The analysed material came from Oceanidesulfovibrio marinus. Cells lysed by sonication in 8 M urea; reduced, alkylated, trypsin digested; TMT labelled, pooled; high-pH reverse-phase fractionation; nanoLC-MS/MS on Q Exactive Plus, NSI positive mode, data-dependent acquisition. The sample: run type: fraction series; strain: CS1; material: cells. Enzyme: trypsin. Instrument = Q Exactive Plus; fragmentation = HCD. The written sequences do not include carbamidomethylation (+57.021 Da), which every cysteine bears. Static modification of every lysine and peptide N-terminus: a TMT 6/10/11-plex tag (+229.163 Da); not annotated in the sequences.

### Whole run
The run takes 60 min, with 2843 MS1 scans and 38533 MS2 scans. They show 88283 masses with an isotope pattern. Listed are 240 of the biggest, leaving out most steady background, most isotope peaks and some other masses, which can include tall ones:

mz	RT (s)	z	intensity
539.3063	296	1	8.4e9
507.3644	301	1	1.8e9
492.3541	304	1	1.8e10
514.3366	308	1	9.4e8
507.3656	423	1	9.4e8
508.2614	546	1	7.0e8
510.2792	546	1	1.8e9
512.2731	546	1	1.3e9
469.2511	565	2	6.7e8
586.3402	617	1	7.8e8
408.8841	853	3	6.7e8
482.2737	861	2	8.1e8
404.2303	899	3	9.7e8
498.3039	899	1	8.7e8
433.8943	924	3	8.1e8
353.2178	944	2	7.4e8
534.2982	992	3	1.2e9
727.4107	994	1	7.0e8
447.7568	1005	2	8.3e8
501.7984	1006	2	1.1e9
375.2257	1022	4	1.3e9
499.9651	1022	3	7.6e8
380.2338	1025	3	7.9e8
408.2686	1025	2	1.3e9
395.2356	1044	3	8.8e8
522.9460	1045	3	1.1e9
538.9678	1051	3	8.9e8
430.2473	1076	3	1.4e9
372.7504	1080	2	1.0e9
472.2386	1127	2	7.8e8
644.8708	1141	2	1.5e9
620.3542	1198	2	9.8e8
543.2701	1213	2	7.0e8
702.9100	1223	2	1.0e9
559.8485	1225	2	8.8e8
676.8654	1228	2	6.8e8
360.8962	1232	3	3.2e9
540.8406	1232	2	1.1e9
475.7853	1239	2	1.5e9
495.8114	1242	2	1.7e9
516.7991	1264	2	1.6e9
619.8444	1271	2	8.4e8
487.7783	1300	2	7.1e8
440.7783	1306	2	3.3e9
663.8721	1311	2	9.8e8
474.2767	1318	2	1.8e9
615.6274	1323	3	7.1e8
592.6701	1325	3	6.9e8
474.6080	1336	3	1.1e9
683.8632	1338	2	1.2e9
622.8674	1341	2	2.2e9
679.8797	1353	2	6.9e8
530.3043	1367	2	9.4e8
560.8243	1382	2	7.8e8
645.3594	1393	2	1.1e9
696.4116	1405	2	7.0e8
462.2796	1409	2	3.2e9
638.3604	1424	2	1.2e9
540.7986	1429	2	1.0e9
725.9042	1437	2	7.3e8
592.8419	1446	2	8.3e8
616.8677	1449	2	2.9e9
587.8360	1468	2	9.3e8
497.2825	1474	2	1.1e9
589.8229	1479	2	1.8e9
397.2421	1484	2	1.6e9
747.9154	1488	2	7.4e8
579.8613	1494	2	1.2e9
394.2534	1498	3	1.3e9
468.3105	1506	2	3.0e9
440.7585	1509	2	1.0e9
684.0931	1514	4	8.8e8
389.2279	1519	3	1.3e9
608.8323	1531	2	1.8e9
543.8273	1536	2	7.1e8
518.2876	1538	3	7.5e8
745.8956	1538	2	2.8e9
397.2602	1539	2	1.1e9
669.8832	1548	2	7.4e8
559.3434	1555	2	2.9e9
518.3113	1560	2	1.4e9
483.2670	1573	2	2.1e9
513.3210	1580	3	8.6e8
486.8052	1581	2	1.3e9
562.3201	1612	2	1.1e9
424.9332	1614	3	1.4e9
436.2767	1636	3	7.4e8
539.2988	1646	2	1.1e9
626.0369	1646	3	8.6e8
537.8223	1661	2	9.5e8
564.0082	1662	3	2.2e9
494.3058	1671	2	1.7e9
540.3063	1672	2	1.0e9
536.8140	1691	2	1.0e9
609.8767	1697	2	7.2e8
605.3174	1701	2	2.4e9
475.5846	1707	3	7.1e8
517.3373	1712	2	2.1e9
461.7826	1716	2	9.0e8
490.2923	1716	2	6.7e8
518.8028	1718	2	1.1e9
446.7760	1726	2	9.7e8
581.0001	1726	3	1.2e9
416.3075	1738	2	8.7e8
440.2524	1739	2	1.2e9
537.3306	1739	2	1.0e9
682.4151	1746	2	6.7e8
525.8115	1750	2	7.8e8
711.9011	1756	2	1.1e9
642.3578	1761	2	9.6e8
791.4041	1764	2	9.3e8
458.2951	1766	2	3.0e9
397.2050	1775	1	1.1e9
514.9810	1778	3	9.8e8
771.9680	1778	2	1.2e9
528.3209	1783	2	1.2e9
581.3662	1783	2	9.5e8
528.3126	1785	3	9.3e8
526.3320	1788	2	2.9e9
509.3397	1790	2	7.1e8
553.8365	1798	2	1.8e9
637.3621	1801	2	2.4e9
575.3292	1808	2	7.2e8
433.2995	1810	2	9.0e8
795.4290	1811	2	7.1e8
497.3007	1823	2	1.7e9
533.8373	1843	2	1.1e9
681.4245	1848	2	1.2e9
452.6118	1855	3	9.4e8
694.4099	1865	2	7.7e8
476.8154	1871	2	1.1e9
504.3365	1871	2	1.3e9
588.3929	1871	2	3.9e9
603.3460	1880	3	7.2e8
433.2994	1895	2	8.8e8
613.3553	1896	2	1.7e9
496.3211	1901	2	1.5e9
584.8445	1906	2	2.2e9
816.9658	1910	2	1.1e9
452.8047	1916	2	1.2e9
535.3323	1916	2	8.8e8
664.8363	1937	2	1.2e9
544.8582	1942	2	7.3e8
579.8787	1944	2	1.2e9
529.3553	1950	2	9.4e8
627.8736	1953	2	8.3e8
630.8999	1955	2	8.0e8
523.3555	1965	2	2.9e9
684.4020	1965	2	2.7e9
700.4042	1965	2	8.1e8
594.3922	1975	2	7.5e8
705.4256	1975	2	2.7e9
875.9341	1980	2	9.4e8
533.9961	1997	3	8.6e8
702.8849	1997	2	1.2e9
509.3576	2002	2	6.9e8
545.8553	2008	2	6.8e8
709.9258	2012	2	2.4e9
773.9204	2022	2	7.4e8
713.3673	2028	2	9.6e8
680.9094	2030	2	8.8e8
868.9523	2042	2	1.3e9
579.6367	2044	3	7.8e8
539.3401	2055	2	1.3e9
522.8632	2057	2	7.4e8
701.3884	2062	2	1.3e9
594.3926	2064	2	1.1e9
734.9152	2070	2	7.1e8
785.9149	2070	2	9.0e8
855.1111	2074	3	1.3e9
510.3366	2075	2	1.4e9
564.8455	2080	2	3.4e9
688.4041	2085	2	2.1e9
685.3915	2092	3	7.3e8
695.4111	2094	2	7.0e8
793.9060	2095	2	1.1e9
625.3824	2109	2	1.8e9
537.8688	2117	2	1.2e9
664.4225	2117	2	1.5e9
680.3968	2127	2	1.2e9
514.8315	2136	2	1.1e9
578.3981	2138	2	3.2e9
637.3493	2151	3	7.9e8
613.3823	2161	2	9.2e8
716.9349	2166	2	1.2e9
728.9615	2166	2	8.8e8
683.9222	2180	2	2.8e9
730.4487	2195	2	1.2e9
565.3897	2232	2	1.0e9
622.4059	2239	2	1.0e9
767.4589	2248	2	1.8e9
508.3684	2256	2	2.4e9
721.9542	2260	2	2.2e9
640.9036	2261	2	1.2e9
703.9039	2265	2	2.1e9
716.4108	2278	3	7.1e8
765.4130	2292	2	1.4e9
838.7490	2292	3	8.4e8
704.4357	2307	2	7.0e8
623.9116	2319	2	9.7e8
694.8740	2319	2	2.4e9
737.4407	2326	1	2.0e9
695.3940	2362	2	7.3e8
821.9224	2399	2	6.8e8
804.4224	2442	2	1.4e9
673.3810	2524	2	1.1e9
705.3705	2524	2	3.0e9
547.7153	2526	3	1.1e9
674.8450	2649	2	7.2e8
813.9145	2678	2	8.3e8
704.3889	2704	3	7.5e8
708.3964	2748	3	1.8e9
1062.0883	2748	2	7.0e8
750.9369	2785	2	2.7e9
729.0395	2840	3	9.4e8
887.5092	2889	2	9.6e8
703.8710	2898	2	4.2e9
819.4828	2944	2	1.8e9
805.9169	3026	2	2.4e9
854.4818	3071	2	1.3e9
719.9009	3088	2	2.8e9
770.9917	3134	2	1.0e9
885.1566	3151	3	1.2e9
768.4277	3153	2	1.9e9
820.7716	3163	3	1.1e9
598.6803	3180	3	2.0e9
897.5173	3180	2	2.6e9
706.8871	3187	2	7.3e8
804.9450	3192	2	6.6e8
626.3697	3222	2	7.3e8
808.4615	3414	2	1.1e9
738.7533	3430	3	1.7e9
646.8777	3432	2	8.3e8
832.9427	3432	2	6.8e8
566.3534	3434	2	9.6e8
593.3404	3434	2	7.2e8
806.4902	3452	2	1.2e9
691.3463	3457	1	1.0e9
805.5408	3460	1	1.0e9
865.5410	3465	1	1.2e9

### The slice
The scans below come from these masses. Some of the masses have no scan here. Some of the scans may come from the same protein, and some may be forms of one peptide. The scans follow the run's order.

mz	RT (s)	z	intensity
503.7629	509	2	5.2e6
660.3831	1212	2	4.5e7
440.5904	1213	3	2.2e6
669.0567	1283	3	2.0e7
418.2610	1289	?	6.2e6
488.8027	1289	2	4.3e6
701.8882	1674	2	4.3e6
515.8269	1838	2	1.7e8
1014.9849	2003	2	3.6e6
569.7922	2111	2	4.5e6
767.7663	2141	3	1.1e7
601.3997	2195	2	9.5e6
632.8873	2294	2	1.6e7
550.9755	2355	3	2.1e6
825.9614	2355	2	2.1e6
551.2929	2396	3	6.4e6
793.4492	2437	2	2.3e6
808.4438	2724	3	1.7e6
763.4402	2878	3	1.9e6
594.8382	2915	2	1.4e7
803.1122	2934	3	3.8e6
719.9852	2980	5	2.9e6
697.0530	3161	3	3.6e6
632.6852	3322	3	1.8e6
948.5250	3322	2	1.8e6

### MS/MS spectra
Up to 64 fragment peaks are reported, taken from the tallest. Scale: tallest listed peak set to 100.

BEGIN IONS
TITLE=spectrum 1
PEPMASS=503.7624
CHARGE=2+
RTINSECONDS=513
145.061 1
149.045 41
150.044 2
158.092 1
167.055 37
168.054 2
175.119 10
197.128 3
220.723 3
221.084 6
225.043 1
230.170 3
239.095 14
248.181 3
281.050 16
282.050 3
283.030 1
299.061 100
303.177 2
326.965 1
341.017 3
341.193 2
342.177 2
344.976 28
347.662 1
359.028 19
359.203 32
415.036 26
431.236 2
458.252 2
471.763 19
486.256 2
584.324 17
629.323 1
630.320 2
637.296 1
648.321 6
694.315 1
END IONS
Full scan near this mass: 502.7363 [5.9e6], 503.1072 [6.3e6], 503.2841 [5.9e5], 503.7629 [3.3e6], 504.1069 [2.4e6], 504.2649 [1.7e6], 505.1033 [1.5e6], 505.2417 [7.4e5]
Ions assigned:
* 175.119 = y1 +R
* 359.203 = y3 +PS
* 630.320 = y6 +GVD
* 648.321 = b4
* 158.092 = y1-NH3
* 341.193 = y3-H2O
* 342.177 = y3-NH3
* 584.324 = b4-CH4SO
* 471.763 = precursor-CH4SO++
* 230.170 = whole tag
Hits:
1. M[+15.9949]GVDPSR	45%
2. something unlisted	55%

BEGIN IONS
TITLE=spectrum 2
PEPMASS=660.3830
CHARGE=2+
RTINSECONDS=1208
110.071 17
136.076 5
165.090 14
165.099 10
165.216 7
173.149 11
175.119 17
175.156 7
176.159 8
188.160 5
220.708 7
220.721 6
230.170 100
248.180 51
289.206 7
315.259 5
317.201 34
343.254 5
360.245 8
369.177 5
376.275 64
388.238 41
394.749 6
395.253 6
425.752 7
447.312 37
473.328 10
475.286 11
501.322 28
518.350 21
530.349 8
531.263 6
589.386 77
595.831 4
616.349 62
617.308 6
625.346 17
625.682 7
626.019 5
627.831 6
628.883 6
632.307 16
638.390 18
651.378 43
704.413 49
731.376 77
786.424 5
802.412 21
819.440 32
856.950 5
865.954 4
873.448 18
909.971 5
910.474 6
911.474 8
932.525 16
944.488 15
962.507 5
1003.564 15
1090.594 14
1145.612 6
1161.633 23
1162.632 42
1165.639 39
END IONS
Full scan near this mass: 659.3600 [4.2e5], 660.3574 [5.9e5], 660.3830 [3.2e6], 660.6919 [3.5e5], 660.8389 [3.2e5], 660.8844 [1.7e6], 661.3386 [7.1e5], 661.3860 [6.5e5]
Ions assigned:
* 376.275 = y1 +K
* 447.312 = y2 +A
* 518.350 = y3 +A
* 589.386 = y4 +A
* 704.413 = y5 +D
* 819.440 = y6 +D
* 932.525 = y7 +I
* 1003.564 = y8 +A
* 317.201 = b1 +S
* 388.238 = b2 +A
* 501.322 = b3 +I
* 616.349 = b4 +D
* 731.376 = b5 +D
* 802.412 = b6 +A
* 873.448 = b7 +A
* 944.488 = b8 +A
* 289.206 = a1
* 360.245 = a2
* 473.328 = a3
* 651.378 = precursor-H2O++
* 230.170 = whole tag
Hits:
1. SAIDDAAAK	99%

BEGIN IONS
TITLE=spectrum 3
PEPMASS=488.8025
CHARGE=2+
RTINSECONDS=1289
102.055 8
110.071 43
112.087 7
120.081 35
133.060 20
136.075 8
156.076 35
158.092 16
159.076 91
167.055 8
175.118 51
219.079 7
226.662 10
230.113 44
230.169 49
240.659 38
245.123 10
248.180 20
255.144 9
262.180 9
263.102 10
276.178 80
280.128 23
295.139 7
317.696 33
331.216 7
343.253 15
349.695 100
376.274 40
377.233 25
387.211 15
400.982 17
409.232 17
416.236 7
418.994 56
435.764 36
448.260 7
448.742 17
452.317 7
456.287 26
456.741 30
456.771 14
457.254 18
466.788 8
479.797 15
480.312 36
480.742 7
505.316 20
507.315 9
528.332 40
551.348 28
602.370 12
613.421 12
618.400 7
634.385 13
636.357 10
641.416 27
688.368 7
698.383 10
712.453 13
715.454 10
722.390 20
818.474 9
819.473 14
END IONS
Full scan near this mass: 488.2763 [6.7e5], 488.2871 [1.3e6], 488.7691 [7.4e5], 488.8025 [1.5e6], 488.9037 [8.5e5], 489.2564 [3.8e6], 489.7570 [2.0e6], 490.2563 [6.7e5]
Ions assigned:
* 175.118 = y1 +R
* 331.216 = b1 +T
* 602.370 = b4 +TLG
* 715.454 = b5 +L
* 158.092 = y1-NH3
* 245.123 = y2-NH3
* 479.797 = precursor-H2O++
* 112.087 = imm(R-NH3)
* 230.169 = whole tag
Hits:
1. TTLGLSR	90%

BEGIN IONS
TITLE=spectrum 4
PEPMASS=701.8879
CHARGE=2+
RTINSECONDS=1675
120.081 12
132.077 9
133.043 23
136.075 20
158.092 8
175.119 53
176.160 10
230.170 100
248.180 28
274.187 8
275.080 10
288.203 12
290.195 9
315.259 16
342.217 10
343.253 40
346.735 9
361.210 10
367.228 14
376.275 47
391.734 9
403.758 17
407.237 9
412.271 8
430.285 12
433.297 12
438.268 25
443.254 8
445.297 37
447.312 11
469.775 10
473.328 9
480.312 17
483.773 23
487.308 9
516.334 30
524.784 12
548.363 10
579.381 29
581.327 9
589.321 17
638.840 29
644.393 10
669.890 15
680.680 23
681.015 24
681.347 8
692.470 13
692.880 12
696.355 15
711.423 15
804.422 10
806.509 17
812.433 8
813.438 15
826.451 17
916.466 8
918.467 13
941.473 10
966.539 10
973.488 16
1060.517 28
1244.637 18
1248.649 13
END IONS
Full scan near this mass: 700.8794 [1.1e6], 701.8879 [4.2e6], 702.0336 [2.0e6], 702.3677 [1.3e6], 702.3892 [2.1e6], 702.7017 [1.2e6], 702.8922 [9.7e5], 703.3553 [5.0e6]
Ions assigned:
* 175.119 = y1 +R
* 288.203 = y2 +L
* 916.466 = y9
* 973.488 = y10 +G
* 1060.517 = y11 +S
* 343.253 = b1 +L
* 430.285 = b2 +S
* 487.308 = b3 +G
* 158.092 = y1-NH3
* 342.217 = y3-NH3
* 412.271 = b2-H2O
* 315.259 = a1
* 692.880 = precursor-H2O++
* 133.043 = imm(C(cam))
* 230.170 = whole tag
Hits:
1. LSGPSAAACALR	90%

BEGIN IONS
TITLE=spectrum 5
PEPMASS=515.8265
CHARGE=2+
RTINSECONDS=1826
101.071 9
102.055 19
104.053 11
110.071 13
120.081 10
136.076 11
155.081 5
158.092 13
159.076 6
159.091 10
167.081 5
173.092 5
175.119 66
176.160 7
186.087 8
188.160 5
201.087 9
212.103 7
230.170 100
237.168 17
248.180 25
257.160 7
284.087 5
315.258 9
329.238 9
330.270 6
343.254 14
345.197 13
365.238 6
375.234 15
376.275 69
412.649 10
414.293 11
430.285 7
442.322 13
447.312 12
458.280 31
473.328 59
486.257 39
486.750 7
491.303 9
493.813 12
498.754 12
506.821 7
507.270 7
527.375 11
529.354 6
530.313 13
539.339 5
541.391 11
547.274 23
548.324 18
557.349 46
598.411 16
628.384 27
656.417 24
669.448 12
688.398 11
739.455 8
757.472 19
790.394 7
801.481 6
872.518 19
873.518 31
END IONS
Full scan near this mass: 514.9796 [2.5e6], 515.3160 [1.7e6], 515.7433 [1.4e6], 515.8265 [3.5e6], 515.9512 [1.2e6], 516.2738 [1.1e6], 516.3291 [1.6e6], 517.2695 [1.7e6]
Ions assigned:
* 175.119 = y1 +R
* 375.234 = y3 +TV
* 688.398 = y6 +ALE
* 343.254 = b1 +L
* 414.293 = b2 +A
* 527.375 = b3 +L
* 656.417 = b4 +E
* 757.472 = b5 +T
* 158.092 = y1-NH3
* 257.160 = y2-NH3
* 739.455 = b5-H2O
* 315.258 = a1
* 506.821 = precursor-H2O++
* 102.055 = imm(E)
* 230.170 = whole tag
Hits:
1. LALETVR	98%

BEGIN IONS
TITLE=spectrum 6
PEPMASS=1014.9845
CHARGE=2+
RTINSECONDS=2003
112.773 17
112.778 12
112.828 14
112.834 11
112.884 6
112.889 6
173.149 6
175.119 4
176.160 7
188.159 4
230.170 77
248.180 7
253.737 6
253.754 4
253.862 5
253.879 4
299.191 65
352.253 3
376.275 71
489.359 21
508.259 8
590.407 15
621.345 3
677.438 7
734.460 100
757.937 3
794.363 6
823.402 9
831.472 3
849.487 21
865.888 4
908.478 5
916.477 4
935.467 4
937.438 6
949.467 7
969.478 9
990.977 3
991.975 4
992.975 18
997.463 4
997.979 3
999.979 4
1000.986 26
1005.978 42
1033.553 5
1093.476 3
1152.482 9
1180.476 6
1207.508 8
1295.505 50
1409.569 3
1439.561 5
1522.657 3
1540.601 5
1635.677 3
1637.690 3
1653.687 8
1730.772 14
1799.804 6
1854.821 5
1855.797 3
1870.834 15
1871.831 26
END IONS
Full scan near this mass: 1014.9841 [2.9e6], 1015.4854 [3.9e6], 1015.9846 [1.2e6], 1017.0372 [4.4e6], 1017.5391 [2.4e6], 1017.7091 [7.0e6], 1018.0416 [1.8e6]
Ions assigned: -
Hits: no peptide assigned

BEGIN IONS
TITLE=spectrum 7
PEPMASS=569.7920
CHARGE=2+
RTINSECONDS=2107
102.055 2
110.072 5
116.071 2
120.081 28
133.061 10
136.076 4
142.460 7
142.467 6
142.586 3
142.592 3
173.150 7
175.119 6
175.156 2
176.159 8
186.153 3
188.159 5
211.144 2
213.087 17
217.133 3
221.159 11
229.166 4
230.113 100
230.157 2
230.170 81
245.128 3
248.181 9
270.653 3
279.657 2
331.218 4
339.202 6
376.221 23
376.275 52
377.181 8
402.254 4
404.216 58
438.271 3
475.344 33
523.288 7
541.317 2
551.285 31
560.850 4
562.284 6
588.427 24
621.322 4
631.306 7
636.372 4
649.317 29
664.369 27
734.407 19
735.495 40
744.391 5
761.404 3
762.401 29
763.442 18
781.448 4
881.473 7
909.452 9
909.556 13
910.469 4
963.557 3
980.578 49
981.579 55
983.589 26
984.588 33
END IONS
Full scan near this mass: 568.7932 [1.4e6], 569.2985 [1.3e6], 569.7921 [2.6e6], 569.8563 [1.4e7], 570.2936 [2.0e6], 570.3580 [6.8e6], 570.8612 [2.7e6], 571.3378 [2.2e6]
Ions assigned:
* 133.061 = y1 +N
* 230.113 = y2 +P
* 377.181 = y3 +F
* 331.218 = b1 +T
* 402.254 = b2 +A
* 562.284 = b3 +C
* 649.317 = b4 +S
* 762.401 = b5 +I
* 213.087 = y2-NH3
* 631.306 = b4-H2O
* 744.391 = b5-H2O
* 621.322 = a4
* 734.407 = a5
* 120.081 = imm(F)
* 230.170 = whole tag
Hits:
1. TACSIFPN	99%

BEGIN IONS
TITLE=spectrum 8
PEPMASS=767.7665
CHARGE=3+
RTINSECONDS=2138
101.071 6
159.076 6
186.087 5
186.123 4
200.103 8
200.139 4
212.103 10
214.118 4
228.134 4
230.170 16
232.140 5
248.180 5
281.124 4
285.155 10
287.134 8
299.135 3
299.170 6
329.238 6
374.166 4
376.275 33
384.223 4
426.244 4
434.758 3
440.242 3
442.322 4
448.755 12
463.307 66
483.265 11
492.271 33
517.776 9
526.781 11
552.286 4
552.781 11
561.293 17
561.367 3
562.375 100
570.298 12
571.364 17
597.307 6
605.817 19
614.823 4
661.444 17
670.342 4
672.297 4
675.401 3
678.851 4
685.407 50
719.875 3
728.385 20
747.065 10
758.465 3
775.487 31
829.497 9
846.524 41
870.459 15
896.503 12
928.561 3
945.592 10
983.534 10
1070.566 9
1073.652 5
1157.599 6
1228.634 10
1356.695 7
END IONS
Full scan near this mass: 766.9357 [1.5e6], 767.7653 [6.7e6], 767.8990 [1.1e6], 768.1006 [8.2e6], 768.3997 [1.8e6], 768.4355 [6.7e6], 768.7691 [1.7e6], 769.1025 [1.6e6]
Ions assigned:
* 376.275 = y1 +K
* 463.307 = y2 +S
* 562.375 = y3 +V
* 661.444 = y4 +V
* 775.487 = y5 +N
* 846.524 = y6 +A
* 945.592 = y7 +V
* 1073.652 = y8 +Q
* 329.238 = b1 +V
* 442.322 = b2 +L
* 571.364 = b3 +E
* 685.407 = b4 +N
* 896.503 = b6 +PN
* 983.534 = b7 +S
* 1070.566 = b8 +S
* 1157.599 = b9 +S
* 1228.634 = b10 +A
* 1356.695 = b11 +Q
* 758.465 = y5-NH3
* 829.497 = y6-NH3
* 928.561 = y7-NH3
* 159.076 = SA internal
* 186.087 = AN internal
* 186.123 = NV-CO internal
* 200.103 = AQ internal
* 200.139 = QV-CO internal
* 212.103 = NP internal
* 214.118 = NV internal
* 228.134 = QV internal
* 281.124 = PNS-H2O internal
* 285.155 = VAN internal
* 287.134 = SAQ internal
* 299.135 = PNS internal
* 299.170 = AQV internal
* 374.166 = SSAQ internal
* 384.223 = VANV internal
* 101.071 = imm(Q)
* 230.170 = whole tag
Hits:
1. VLENPNSSSAQVANVVSK	99%

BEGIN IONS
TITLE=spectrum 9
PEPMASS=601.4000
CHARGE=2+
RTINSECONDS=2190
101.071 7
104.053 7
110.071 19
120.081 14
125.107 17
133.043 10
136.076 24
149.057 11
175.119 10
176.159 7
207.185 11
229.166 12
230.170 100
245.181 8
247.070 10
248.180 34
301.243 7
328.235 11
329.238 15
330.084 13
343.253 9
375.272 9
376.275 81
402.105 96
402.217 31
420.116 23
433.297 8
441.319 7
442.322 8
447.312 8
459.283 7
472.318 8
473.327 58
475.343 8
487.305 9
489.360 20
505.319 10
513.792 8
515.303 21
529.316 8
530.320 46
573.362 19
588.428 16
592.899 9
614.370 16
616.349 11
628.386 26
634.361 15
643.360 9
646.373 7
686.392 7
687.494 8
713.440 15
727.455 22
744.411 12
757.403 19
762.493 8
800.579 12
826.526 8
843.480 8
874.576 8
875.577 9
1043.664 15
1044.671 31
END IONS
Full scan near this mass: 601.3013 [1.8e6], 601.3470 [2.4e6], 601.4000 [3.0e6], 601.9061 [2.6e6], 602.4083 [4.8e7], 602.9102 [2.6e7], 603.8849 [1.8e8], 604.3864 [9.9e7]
Ions assigned:
* 376.275 = y1 +K
* 489.360 = y2 +I
* 588.428 = y3 +V
* 687.494 = y4 +V
* 800.579 = y5 +I
* 402.217 = b2 +GD
* 515.303 = b3 +I
* 614.370 = b4 +V
* 713.440 = b5 +V
* 826.526 = b6 +I
* 487.305 = a3
* 230.170 = whole tag
Hits:
1. GDIVVIK	75%
2. something unlisted	25%

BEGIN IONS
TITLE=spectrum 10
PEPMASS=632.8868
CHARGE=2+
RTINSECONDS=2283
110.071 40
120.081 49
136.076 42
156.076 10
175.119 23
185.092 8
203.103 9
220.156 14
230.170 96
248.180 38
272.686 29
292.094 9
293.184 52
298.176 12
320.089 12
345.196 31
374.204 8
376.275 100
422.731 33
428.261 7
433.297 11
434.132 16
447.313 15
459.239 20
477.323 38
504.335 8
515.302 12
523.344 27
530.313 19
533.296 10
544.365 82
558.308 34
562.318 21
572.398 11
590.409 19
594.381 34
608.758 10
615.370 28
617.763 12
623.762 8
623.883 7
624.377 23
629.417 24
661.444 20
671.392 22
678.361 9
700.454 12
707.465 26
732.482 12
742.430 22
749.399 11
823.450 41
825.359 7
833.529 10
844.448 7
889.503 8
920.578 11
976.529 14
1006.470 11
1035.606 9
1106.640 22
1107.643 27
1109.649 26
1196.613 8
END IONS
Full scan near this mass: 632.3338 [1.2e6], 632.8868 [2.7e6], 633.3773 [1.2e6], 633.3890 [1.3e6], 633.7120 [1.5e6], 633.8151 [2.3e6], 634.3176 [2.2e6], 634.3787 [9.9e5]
Ions assigned:
* 376.275 = y1 +K
* 523.344 = y2 +F
* 594.381 = y3 +A
* 707.465 = y4 +L
* 920.578 = y6 +NV
* 345.196 = b1 +D
* 459.239 = b2 +N
* 558.308 = b3 +V
* 671.392 = b4 +L
* 742.430 = b5 +A
* 889.503 = b6 +F
* 530.313 = a3
* 623.883 = precursor-H2O++
* 624.377 = precursor-NH3++
* 120.081 = imm(F)
* 230.170 = whole tag
Hits:
1. DNVLAFK	99%

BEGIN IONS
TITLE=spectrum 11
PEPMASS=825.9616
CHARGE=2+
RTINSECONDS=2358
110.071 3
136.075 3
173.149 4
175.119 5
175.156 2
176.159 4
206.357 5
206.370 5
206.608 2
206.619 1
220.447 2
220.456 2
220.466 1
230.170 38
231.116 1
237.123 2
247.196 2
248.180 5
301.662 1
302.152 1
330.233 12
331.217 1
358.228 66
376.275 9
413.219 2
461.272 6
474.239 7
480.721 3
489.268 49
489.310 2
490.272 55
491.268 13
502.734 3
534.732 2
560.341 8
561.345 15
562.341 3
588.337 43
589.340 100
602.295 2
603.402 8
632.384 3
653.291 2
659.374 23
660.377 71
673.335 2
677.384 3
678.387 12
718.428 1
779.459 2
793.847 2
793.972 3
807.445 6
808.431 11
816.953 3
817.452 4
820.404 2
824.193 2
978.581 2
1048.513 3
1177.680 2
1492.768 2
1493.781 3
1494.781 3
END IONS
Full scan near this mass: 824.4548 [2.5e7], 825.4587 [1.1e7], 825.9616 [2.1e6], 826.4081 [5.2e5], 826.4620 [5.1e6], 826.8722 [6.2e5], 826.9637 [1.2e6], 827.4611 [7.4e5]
Ions assigned:
* 376.275 = y1 +K
* 603.402 = y3 +NL
* 718.428 = y4 +D
* 978.581 = y6 +FI
* 1177.680 = y8 +QA
* 589.340 = y8++
* 474.239 = b2 +EN[+0.9840]
* 602.295 = b3 +Q
* 673.335 = b4 +A
* 820.404 = b5 +F
* 1048.513 = b7 +ID
* 331.217 = a1
* 816.953 = precursor-H2O++
* 817.452 = precursor-NH3++
* 230.170 = whole tag
Hits:
1. EN[+0.9840]QAFIDNLK	95%

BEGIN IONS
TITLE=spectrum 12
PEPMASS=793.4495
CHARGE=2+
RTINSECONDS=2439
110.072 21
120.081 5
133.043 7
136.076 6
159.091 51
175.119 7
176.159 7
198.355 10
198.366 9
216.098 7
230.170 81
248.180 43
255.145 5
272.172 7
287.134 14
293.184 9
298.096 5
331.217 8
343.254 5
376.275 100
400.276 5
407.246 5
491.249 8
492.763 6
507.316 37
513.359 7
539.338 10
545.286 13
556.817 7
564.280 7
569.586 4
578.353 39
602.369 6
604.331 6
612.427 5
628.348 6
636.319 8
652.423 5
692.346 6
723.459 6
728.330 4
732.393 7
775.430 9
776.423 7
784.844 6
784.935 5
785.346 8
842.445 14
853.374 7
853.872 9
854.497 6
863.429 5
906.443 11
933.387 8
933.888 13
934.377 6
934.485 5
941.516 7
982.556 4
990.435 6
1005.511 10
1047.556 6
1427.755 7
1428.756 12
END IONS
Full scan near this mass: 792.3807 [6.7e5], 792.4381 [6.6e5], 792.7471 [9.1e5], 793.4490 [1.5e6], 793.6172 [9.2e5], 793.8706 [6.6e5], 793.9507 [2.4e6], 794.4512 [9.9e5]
Ions assigned:
* 376.275 = y1 +K
* 539.338 = y2 +Y
* 652.423 = y3 +L
* 723.459 = y4 +A
* 854.497 = y5 +M
* 982.556 = y6 +Q
* 331.217 = b1 +T
* 491.249 = b2 +C
* 604.331 = b3 +I
* 732.393 = b4 +Q
* 863.429 = b5 +M
* 1047.556 = b7 +AL
* 784.935 = precursor-NH3++
* 133.043 = imm(C(cam))
* 136.076 = imm(Y)
* 230.170 = whole tag
Hits:
1. TCIQMALYK	99%

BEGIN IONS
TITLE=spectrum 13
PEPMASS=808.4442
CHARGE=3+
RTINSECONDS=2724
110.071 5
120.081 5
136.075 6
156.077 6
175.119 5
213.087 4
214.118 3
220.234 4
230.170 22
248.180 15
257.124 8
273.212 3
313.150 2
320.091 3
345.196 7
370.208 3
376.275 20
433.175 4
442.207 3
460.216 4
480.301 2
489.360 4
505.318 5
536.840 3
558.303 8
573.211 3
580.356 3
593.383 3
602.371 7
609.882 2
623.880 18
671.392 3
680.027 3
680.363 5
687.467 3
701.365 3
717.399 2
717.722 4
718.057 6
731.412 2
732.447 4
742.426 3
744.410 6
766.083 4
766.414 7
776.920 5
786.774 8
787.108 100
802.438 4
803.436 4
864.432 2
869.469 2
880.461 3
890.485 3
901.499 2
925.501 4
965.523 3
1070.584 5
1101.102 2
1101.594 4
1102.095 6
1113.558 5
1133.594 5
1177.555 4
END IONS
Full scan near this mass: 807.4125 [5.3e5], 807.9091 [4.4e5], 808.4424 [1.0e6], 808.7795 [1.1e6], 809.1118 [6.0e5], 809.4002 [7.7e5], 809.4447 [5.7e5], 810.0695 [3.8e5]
Against scan 10, the neutral mass is about 1158.55 Da heavier. The peaks in common include scan 10's b1, b3, b4, b5 and y1.
Ions assigned:
* 376.275 = y1 +K
* 1177.555 = y7
* 345.196 = b1 +D
* 558.303 = b3 +NV
* 671.392 = b4 +L
* 742.426 = b5 +A
* 623.880 = b7++ +FK
* 869.469 = b11++
* 1113.558 = y7-CH4SO
* 787.108 = precursor-CH4SO+++
* 802.438 = precursor-H2O+++
* 120.081 = imm(F)
* 136.075 = imm(Y)
* 230.170 = whole tag
Hits:
1. DNVLAFKPCFSM[+15.9949]YK	99%

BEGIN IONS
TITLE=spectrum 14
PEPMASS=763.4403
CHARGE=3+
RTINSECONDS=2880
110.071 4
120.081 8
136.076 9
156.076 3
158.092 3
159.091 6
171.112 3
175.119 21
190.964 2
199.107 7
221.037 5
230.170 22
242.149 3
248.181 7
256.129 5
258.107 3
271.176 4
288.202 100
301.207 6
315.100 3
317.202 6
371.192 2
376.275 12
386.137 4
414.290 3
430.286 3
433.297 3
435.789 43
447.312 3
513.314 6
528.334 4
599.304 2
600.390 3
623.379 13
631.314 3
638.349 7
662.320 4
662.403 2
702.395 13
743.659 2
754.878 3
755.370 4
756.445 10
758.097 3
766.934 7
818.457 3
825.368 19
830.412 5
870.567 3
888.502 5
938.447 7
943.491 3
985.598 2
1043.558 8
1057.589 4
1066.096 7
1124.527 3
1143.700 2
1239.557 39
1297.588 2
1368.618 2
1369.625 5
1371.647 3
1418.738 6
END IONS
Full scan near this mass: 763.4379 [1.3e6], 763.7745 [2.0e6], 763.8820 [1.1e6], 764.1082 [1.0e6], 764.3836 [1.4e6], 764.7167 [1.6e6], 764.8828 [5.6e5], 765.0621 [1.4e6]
Ions assigned:
* 175.119 = y1 +R
* 513.314 = y4 +PLQ
* 870.567 = y5 +K
* 435.789 = y5++
* 985.598 = y6 +D
* 623.379 = y8++ +FI
* 766.934 = y11++ +ATD
* 301.207 = b1 +A
* 414.290 = b2 +L
* 528.334 = b3 +N
* 756.445 = b5 +LN[+0.9840]
* 1043.558 = b8 +ATD
* 1418.738 = b11 +FID
* 888.502 = b12++ +K
* 1057.589 = b15++ +PLQ
* 158.092 = y1-NH3
* 120.081 = imm(F)
* 230.170 = whole tag
Hits:
1. ALNLN[+0.9840]ATDFIDKPLQR	95%

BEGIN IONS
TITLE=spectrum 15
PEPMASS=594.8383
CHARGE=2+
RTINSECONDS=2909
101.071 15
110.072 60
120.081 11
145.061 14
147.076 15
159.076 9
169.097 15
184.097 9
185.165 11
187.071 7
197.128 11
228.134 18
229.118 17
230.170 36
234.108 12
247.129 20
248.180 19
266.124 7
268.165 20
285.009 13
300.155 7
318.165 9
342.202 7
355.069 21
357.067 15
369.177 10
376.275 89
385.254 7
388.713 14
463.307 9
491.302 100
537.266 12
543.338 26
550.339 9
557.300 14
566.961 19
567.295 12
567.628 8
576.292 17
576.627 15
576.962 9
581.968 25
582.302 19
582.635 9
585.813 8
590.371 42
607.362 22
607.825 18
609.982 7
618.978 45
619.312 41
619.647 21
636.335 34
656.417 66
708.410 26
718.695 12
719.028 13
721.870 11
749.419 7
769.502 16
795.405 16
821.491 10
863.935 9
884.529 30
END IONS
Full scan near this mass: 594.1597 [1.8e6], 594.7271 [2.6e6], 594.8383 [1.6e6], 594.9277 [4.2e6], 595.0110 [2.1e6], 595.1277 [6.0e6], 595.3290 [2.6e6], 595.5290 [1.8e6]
Ions assigned:
* 147.076 = y2 +GA
* 234.108 = y3 +S
* 543.338 = b3 +ALE
* 656.417 = b4 +L
* 769.502 = b5 +L
* 884.529 = b6 +D
* 230.170 = whole tag
Hits:
1. ALELLDASGA	90%

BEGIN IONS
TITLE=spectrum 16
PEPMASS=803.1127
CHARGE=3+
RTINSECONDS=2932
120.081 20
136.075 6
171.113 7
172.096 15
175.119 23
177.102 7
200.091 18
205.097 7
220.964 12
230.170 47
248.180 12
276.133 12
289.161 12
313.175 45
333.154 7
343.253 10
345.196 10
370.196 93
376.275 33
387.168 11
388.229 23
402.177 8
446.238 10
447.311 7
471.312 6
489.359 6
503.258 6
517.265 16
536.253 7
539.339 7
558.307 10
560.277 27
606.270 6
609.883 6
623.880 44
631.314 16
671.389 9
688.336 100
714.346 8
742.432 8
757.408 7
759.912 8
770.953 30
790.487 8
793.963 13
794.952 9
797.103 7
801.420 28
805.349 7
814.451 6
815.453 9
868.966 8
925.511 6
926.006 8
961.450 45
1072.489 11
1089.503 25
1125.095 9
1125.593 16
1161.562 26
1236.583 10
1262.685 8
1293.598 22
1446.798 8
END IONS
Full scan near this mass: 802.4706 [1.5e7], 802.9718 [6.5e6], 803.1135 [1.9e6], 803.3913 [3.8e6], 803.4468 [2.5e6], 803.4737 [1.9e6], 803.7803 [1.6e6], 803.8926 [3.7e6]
Relative to scan 13, the neutral mass is about 15.99 Da lighter. Recurring here: scan 13's b1, b3, b4, b5, b7++ and y1. Shifted by that mass: that scan's y7 to 1161.562.
Ions assigned:
* 376.275 = y1 +K
* 539.339 = y2 +Y
* 757.408 = y4 +SM
* 1161.562 = y7 +PCF
* 759.912 = y8++ +K
* 868.966 = y10++ +AF
* 925.511 = y11++ +L
* 345.196 = b1 +D
* 558.307 = b3 +NV
* 671.389 = b4 +L
* 742.432 = b5 +A
* 623.880 = b7++ +FK
* 797.103 = precursor-H2O+++
* 120.081 = imm(F)
* 136.075 = imm(Y)
* 230.170 = whole tag
* 926.006 = y11++ isotope
Hits:
1. DNVLAFKPCFSMYK	99%

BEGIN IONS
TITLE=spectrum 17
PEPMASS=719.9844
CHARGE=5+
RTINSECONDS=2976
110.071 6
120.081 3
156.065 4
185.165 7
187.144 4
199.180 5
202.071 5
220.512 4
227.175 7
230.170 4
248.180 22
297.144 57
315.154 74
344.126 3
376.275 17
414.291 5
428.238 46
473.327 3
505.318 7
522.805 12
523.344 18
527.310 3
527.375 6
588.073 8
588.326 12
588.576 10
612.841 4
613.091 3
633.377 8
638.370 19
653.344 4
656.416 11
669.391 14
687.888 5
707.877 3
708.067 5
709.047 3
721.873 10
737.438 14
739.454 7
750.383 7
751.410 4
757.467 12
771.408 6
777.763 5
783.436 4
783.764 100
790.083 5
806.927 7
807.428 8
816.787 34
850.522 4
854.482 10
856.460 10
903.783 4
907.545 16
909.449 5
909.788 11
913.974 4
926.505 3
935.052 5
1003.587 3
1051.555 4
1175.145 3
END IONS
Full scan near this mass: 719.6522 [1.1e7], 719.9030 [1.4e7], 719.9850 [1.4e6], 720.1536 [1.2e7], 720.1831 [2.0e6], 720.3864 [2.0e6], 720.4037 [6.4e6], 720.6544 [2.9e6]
Ions assigned: -
Hits: not identified

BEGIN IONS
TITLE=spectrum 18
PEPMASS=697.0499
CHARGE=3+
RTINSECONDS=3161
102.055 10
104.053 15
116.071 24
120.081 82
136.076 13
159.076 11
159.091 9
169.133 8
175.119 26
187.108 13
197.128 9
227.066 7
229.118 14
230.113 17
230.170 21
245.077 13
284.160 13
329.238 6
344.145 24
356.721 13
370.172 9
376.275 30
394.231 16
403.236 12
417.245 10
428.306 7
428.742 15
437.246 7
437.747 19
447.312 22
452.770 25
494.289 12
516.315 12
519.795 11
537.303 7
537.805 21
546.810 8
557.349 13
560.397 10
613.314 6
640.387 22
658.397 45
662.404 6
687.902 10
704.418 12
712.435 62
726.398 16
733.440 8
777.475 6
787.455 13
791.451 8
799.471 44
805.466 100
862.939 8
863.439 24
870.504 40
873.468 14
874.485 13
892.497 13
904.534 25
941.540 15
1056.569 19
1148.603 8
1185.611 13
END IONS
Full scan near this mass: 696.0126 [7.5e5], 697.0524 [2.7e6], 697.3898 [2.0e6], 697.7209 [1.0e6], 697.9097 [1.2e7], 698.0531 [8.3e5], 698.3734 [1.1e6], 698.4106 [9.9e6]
Ions assigned:
* 175.119 = y1 +R
* 417.245 = y3 +LE
* 516.315 = y4 +V
* 712.435 = y6 +PV
* 356.721 = y6++
* 799.471 = y7 +S
* 870.504 = y8 +A
* 941.540 = y9 +A
* 1056.569 = y10 +D
* 1185.611 = y11 +E
* 329.238 = b1 +V
* 428.306 = b2 +V
* 557.349 = b3 +E
* 658.397 = b4 +T
* 805.466 = b5 +F
* 904.534 = b6 +V
* 1148.603 = b8 +ED
* 640.387 = b4-H2O
* 787.455 = b5-H2O
* 777.475 = a5
* 159.076 = AS internal
* 169.133 = PV-CO internal
* 197.128 = PV internal
* 227.066 = ED-H2O internal
* 229.118 = VE internal
* 230.113 = AAS internal
* 245.077 = ED internal
* 284.160 = SPV internal
* 344.145 = VED internal
* 102.055 = imm(E)
* 120.081 = imm(F)
* 230.170 = whole tag
Hits:
1. VVETFVEDAASPVVLER	99%

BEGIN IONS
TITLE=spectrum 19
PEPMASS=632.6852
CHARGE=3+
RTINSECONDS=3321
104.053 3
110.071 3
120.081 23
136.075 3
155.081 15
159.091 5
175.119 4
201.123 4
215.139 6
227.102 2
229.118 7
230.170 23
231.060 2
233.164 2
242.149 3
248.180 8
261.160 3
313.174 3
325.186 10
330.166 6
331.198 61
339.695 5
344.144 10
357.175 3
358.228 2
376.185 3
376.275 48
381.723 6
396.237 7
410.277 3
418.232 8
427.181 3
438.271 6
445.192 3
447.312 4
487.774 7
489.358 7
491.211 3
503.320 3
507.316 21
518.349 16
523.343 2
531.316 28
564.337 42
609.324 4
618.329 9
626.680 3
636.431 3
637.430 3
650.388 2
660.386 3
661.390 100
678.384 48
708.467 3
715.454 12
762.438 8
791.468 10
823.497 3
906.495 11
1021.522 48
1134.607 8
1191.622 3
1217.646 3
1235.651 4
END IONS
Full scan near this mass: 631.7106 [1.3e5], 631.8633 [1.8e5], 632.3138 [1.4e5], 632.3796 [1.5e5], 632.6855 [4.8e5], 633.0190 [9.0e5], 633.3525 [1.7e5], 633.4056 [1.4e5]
Ions assigned:
* 376.275 = y1 +K
* 507.316 = y2 +M
* 564.337 = y3 +G
* 661.390 = y4 +P
* 331.198 = y4++
* 762.438 = y5 +T
* 381.723 = y5++
* 418.232 = b2 +GM
* 531.316 = b3 +I
* 678.384 = b4 +F
* 791.468 = b5 +I
* 906.495 = b6 +D
* 1021.522 = b7 +D
* 1134.607 = b8 +L
* 1235.651 = b9 +T
* 1217.646 = b9-H2O
* 503.320 = a3
* 650.388 = a4
* 626.680 = precursor-H2O+++
* 155.081 = PG internal
* 201.123 = ID-CO internal
* 215.139 = LT internal
* 229.118 = ID internal
* 231.060 = DD internal
* 233.164 = IF-CO internal
* 261.160 = IF internal
* 330.166 = DLT internal
* 344.144 = IDD internal
* 376.185 = FID internal
* 445.192 = DDLT internal
* 491.211 = FIDD internal
* 104.053 = imm(M)
* 120.081 = imm(F)
* 230.170 = whole tag
Hits:
1. GMIFIDDLTPGMK	99%

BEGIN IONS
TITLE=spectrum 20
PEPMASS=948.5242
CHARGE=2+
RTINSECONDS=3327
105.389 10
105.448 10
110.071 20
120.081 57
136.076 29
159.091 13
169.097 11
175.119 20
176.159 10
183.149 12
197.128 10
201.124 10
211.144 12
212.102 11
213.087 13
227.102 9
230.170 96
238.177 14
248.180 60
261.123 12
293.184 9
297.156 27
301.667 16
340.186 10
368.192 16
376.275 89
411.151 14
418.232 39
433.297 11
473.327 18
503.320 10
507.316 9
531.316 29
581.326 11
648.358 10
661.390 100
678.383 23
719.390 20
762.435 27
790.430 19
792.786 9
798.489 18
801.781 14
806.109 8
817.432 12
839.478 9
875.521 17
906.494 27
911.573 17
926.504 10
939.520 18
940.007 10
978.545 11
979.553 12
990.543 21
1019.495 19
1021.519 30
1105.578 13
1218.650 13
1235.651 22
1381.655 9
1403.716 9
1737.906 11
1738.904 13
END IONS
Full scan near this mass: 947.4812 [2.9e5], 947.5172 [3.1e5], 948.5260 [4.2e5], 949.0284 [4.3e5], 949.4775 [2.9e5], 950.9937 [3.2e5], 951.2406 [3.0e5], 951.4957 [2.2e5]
The same neutral mass as scan 19, at another charge and at about the same time. Recurring here: that scan's b4, b6, b7, b9, y1, y2, y4 and y5.
Ions assigned:
* 376.275 = y1 +K
* 507.316 = y2 +M
* 661.390 = y4 +PG
* 762.435 = y5 +T
* 875.521 = y6 +L
* 990.543 = y7 +D
* 1105.578 = y8 +D
* 1218.650 = y9 +I
* 418.232 = b2 +GM
* 531.316 = b3 +I
* 678.383 = b4 +F
* 906.494 = b6 +ID
* 1021.519 = b7 +D
* 1235.651 = b9 +LT
* 503.320 = a3
* 939.520 = precursor-H2O++
* 940.007 = precursor-NH3++
* 120.081 = imm(F)
* 230.170 = whole tag
Hits:
1. GMIFIDDLTPGMK	99%

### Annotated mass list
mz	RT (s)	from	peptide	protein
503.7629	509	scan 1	M[+15.9949]GVDPSR (only a guess)	hisC, if the peptide is right
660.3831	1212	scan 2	SAIDDAAAK	Response regulator (A0A6P1ZLK6)
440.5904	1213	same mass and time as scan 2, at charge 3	SAIDDAAAK	Response regulator (A0A6P1ZLK6)
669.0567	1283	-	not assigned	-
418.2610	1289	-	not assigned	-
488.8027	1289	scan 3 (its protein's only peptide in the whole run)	TTLGLSR	ABC transporter ATP-binding protein (A0A6P1ZFN0) (rests on one peptide)
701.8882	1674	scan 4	LSGPSAAACALR	trmE
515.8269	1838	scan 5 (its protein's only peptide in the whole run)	LALETVR	(4Fe-4S)-binding protein (A0ABX6NLA5) (rests on one peptide)
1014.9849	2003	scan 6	not assigned	-
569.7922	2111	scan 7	TACSIFPN	Trk system potassium uptake protein TrkA (A0ABX6NCG1)
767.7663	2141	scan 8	VLENPNSSSAQVANVVSK	HDOD domain-containing protein (A0ABX6NF85)
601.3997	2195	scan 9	GDIVVIK (uncertain)	Response regulator (A0A6P1ZLK6), if the peptide is right
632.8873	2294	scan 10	DNVLAFK	hisC
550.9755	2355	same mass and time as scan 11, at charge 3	EN[+0.9840]QAFIDNLK	hisC
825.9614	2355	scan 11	EN[+0.9840]QAFIDNLK	hisC
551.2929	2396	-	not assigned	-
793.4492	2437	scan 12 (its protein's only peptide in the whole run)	TCIQMALYK	HD domain-containing protein (A0A6P1ZKZ5) (rests on one peptide)
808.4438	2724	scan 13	DNVLAFKPCFSM[+15.9949]YK	hisC
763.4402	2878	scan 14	ALNLN[+0.9840]ATDFIDKPLQR	Response regulator (A0A6P1ZLK6)
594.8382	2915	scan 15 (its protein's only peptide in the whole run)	ALELLDASGA	C_GCAxxG_C_C family protein (A0ABX6NM02) (rests on one peptide)
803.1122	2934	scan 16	DNVLAFKPCFSMYK	hisC
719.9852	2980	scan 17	not assigned	-
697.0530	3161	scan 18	VVETFVEDAASPVVLER	Trk system potassium uptake protein TrkA (A0ABX6NCG1)
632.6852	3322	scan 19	GMIFIDDLTPGMK	HDOD domain-containing protein (A0ABX6NF85)
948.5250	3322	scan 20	GMIFIDDLTPGMK	HDOD domain-containing protein (A0ABX6NF85)

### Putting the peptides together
- Scans 2 and 14: 2 peptides of Response regulator (DQK91_04875, A0A6P1ZLK6). These scans cover residues 90-105 and 156-164 of its 239 residues. Scan 9 may belong here too.
- Scans 7 and 18: 2 peptides of Trk system potassium uptake protein TrkA (E8L03_00210, A0ABX6NCG1). These scans cover residues 55-79 of its 490 residues.
- Scans 8, 19 and 20: 2 peptides of HDOD domain-containing protein (E8L03_10190, A0ABX6NF85). These scans cover residues 2-14 and 164-181 of its 420 residues.
- Scans 10, 11, 13 and 16: 3 peptides of Histidinol-phosphate aminotransferase (hisC, A0ABX6NED2). These scans cover residues 118-131 and 364-373 of its 377 residues. Scan 1 may belong here too.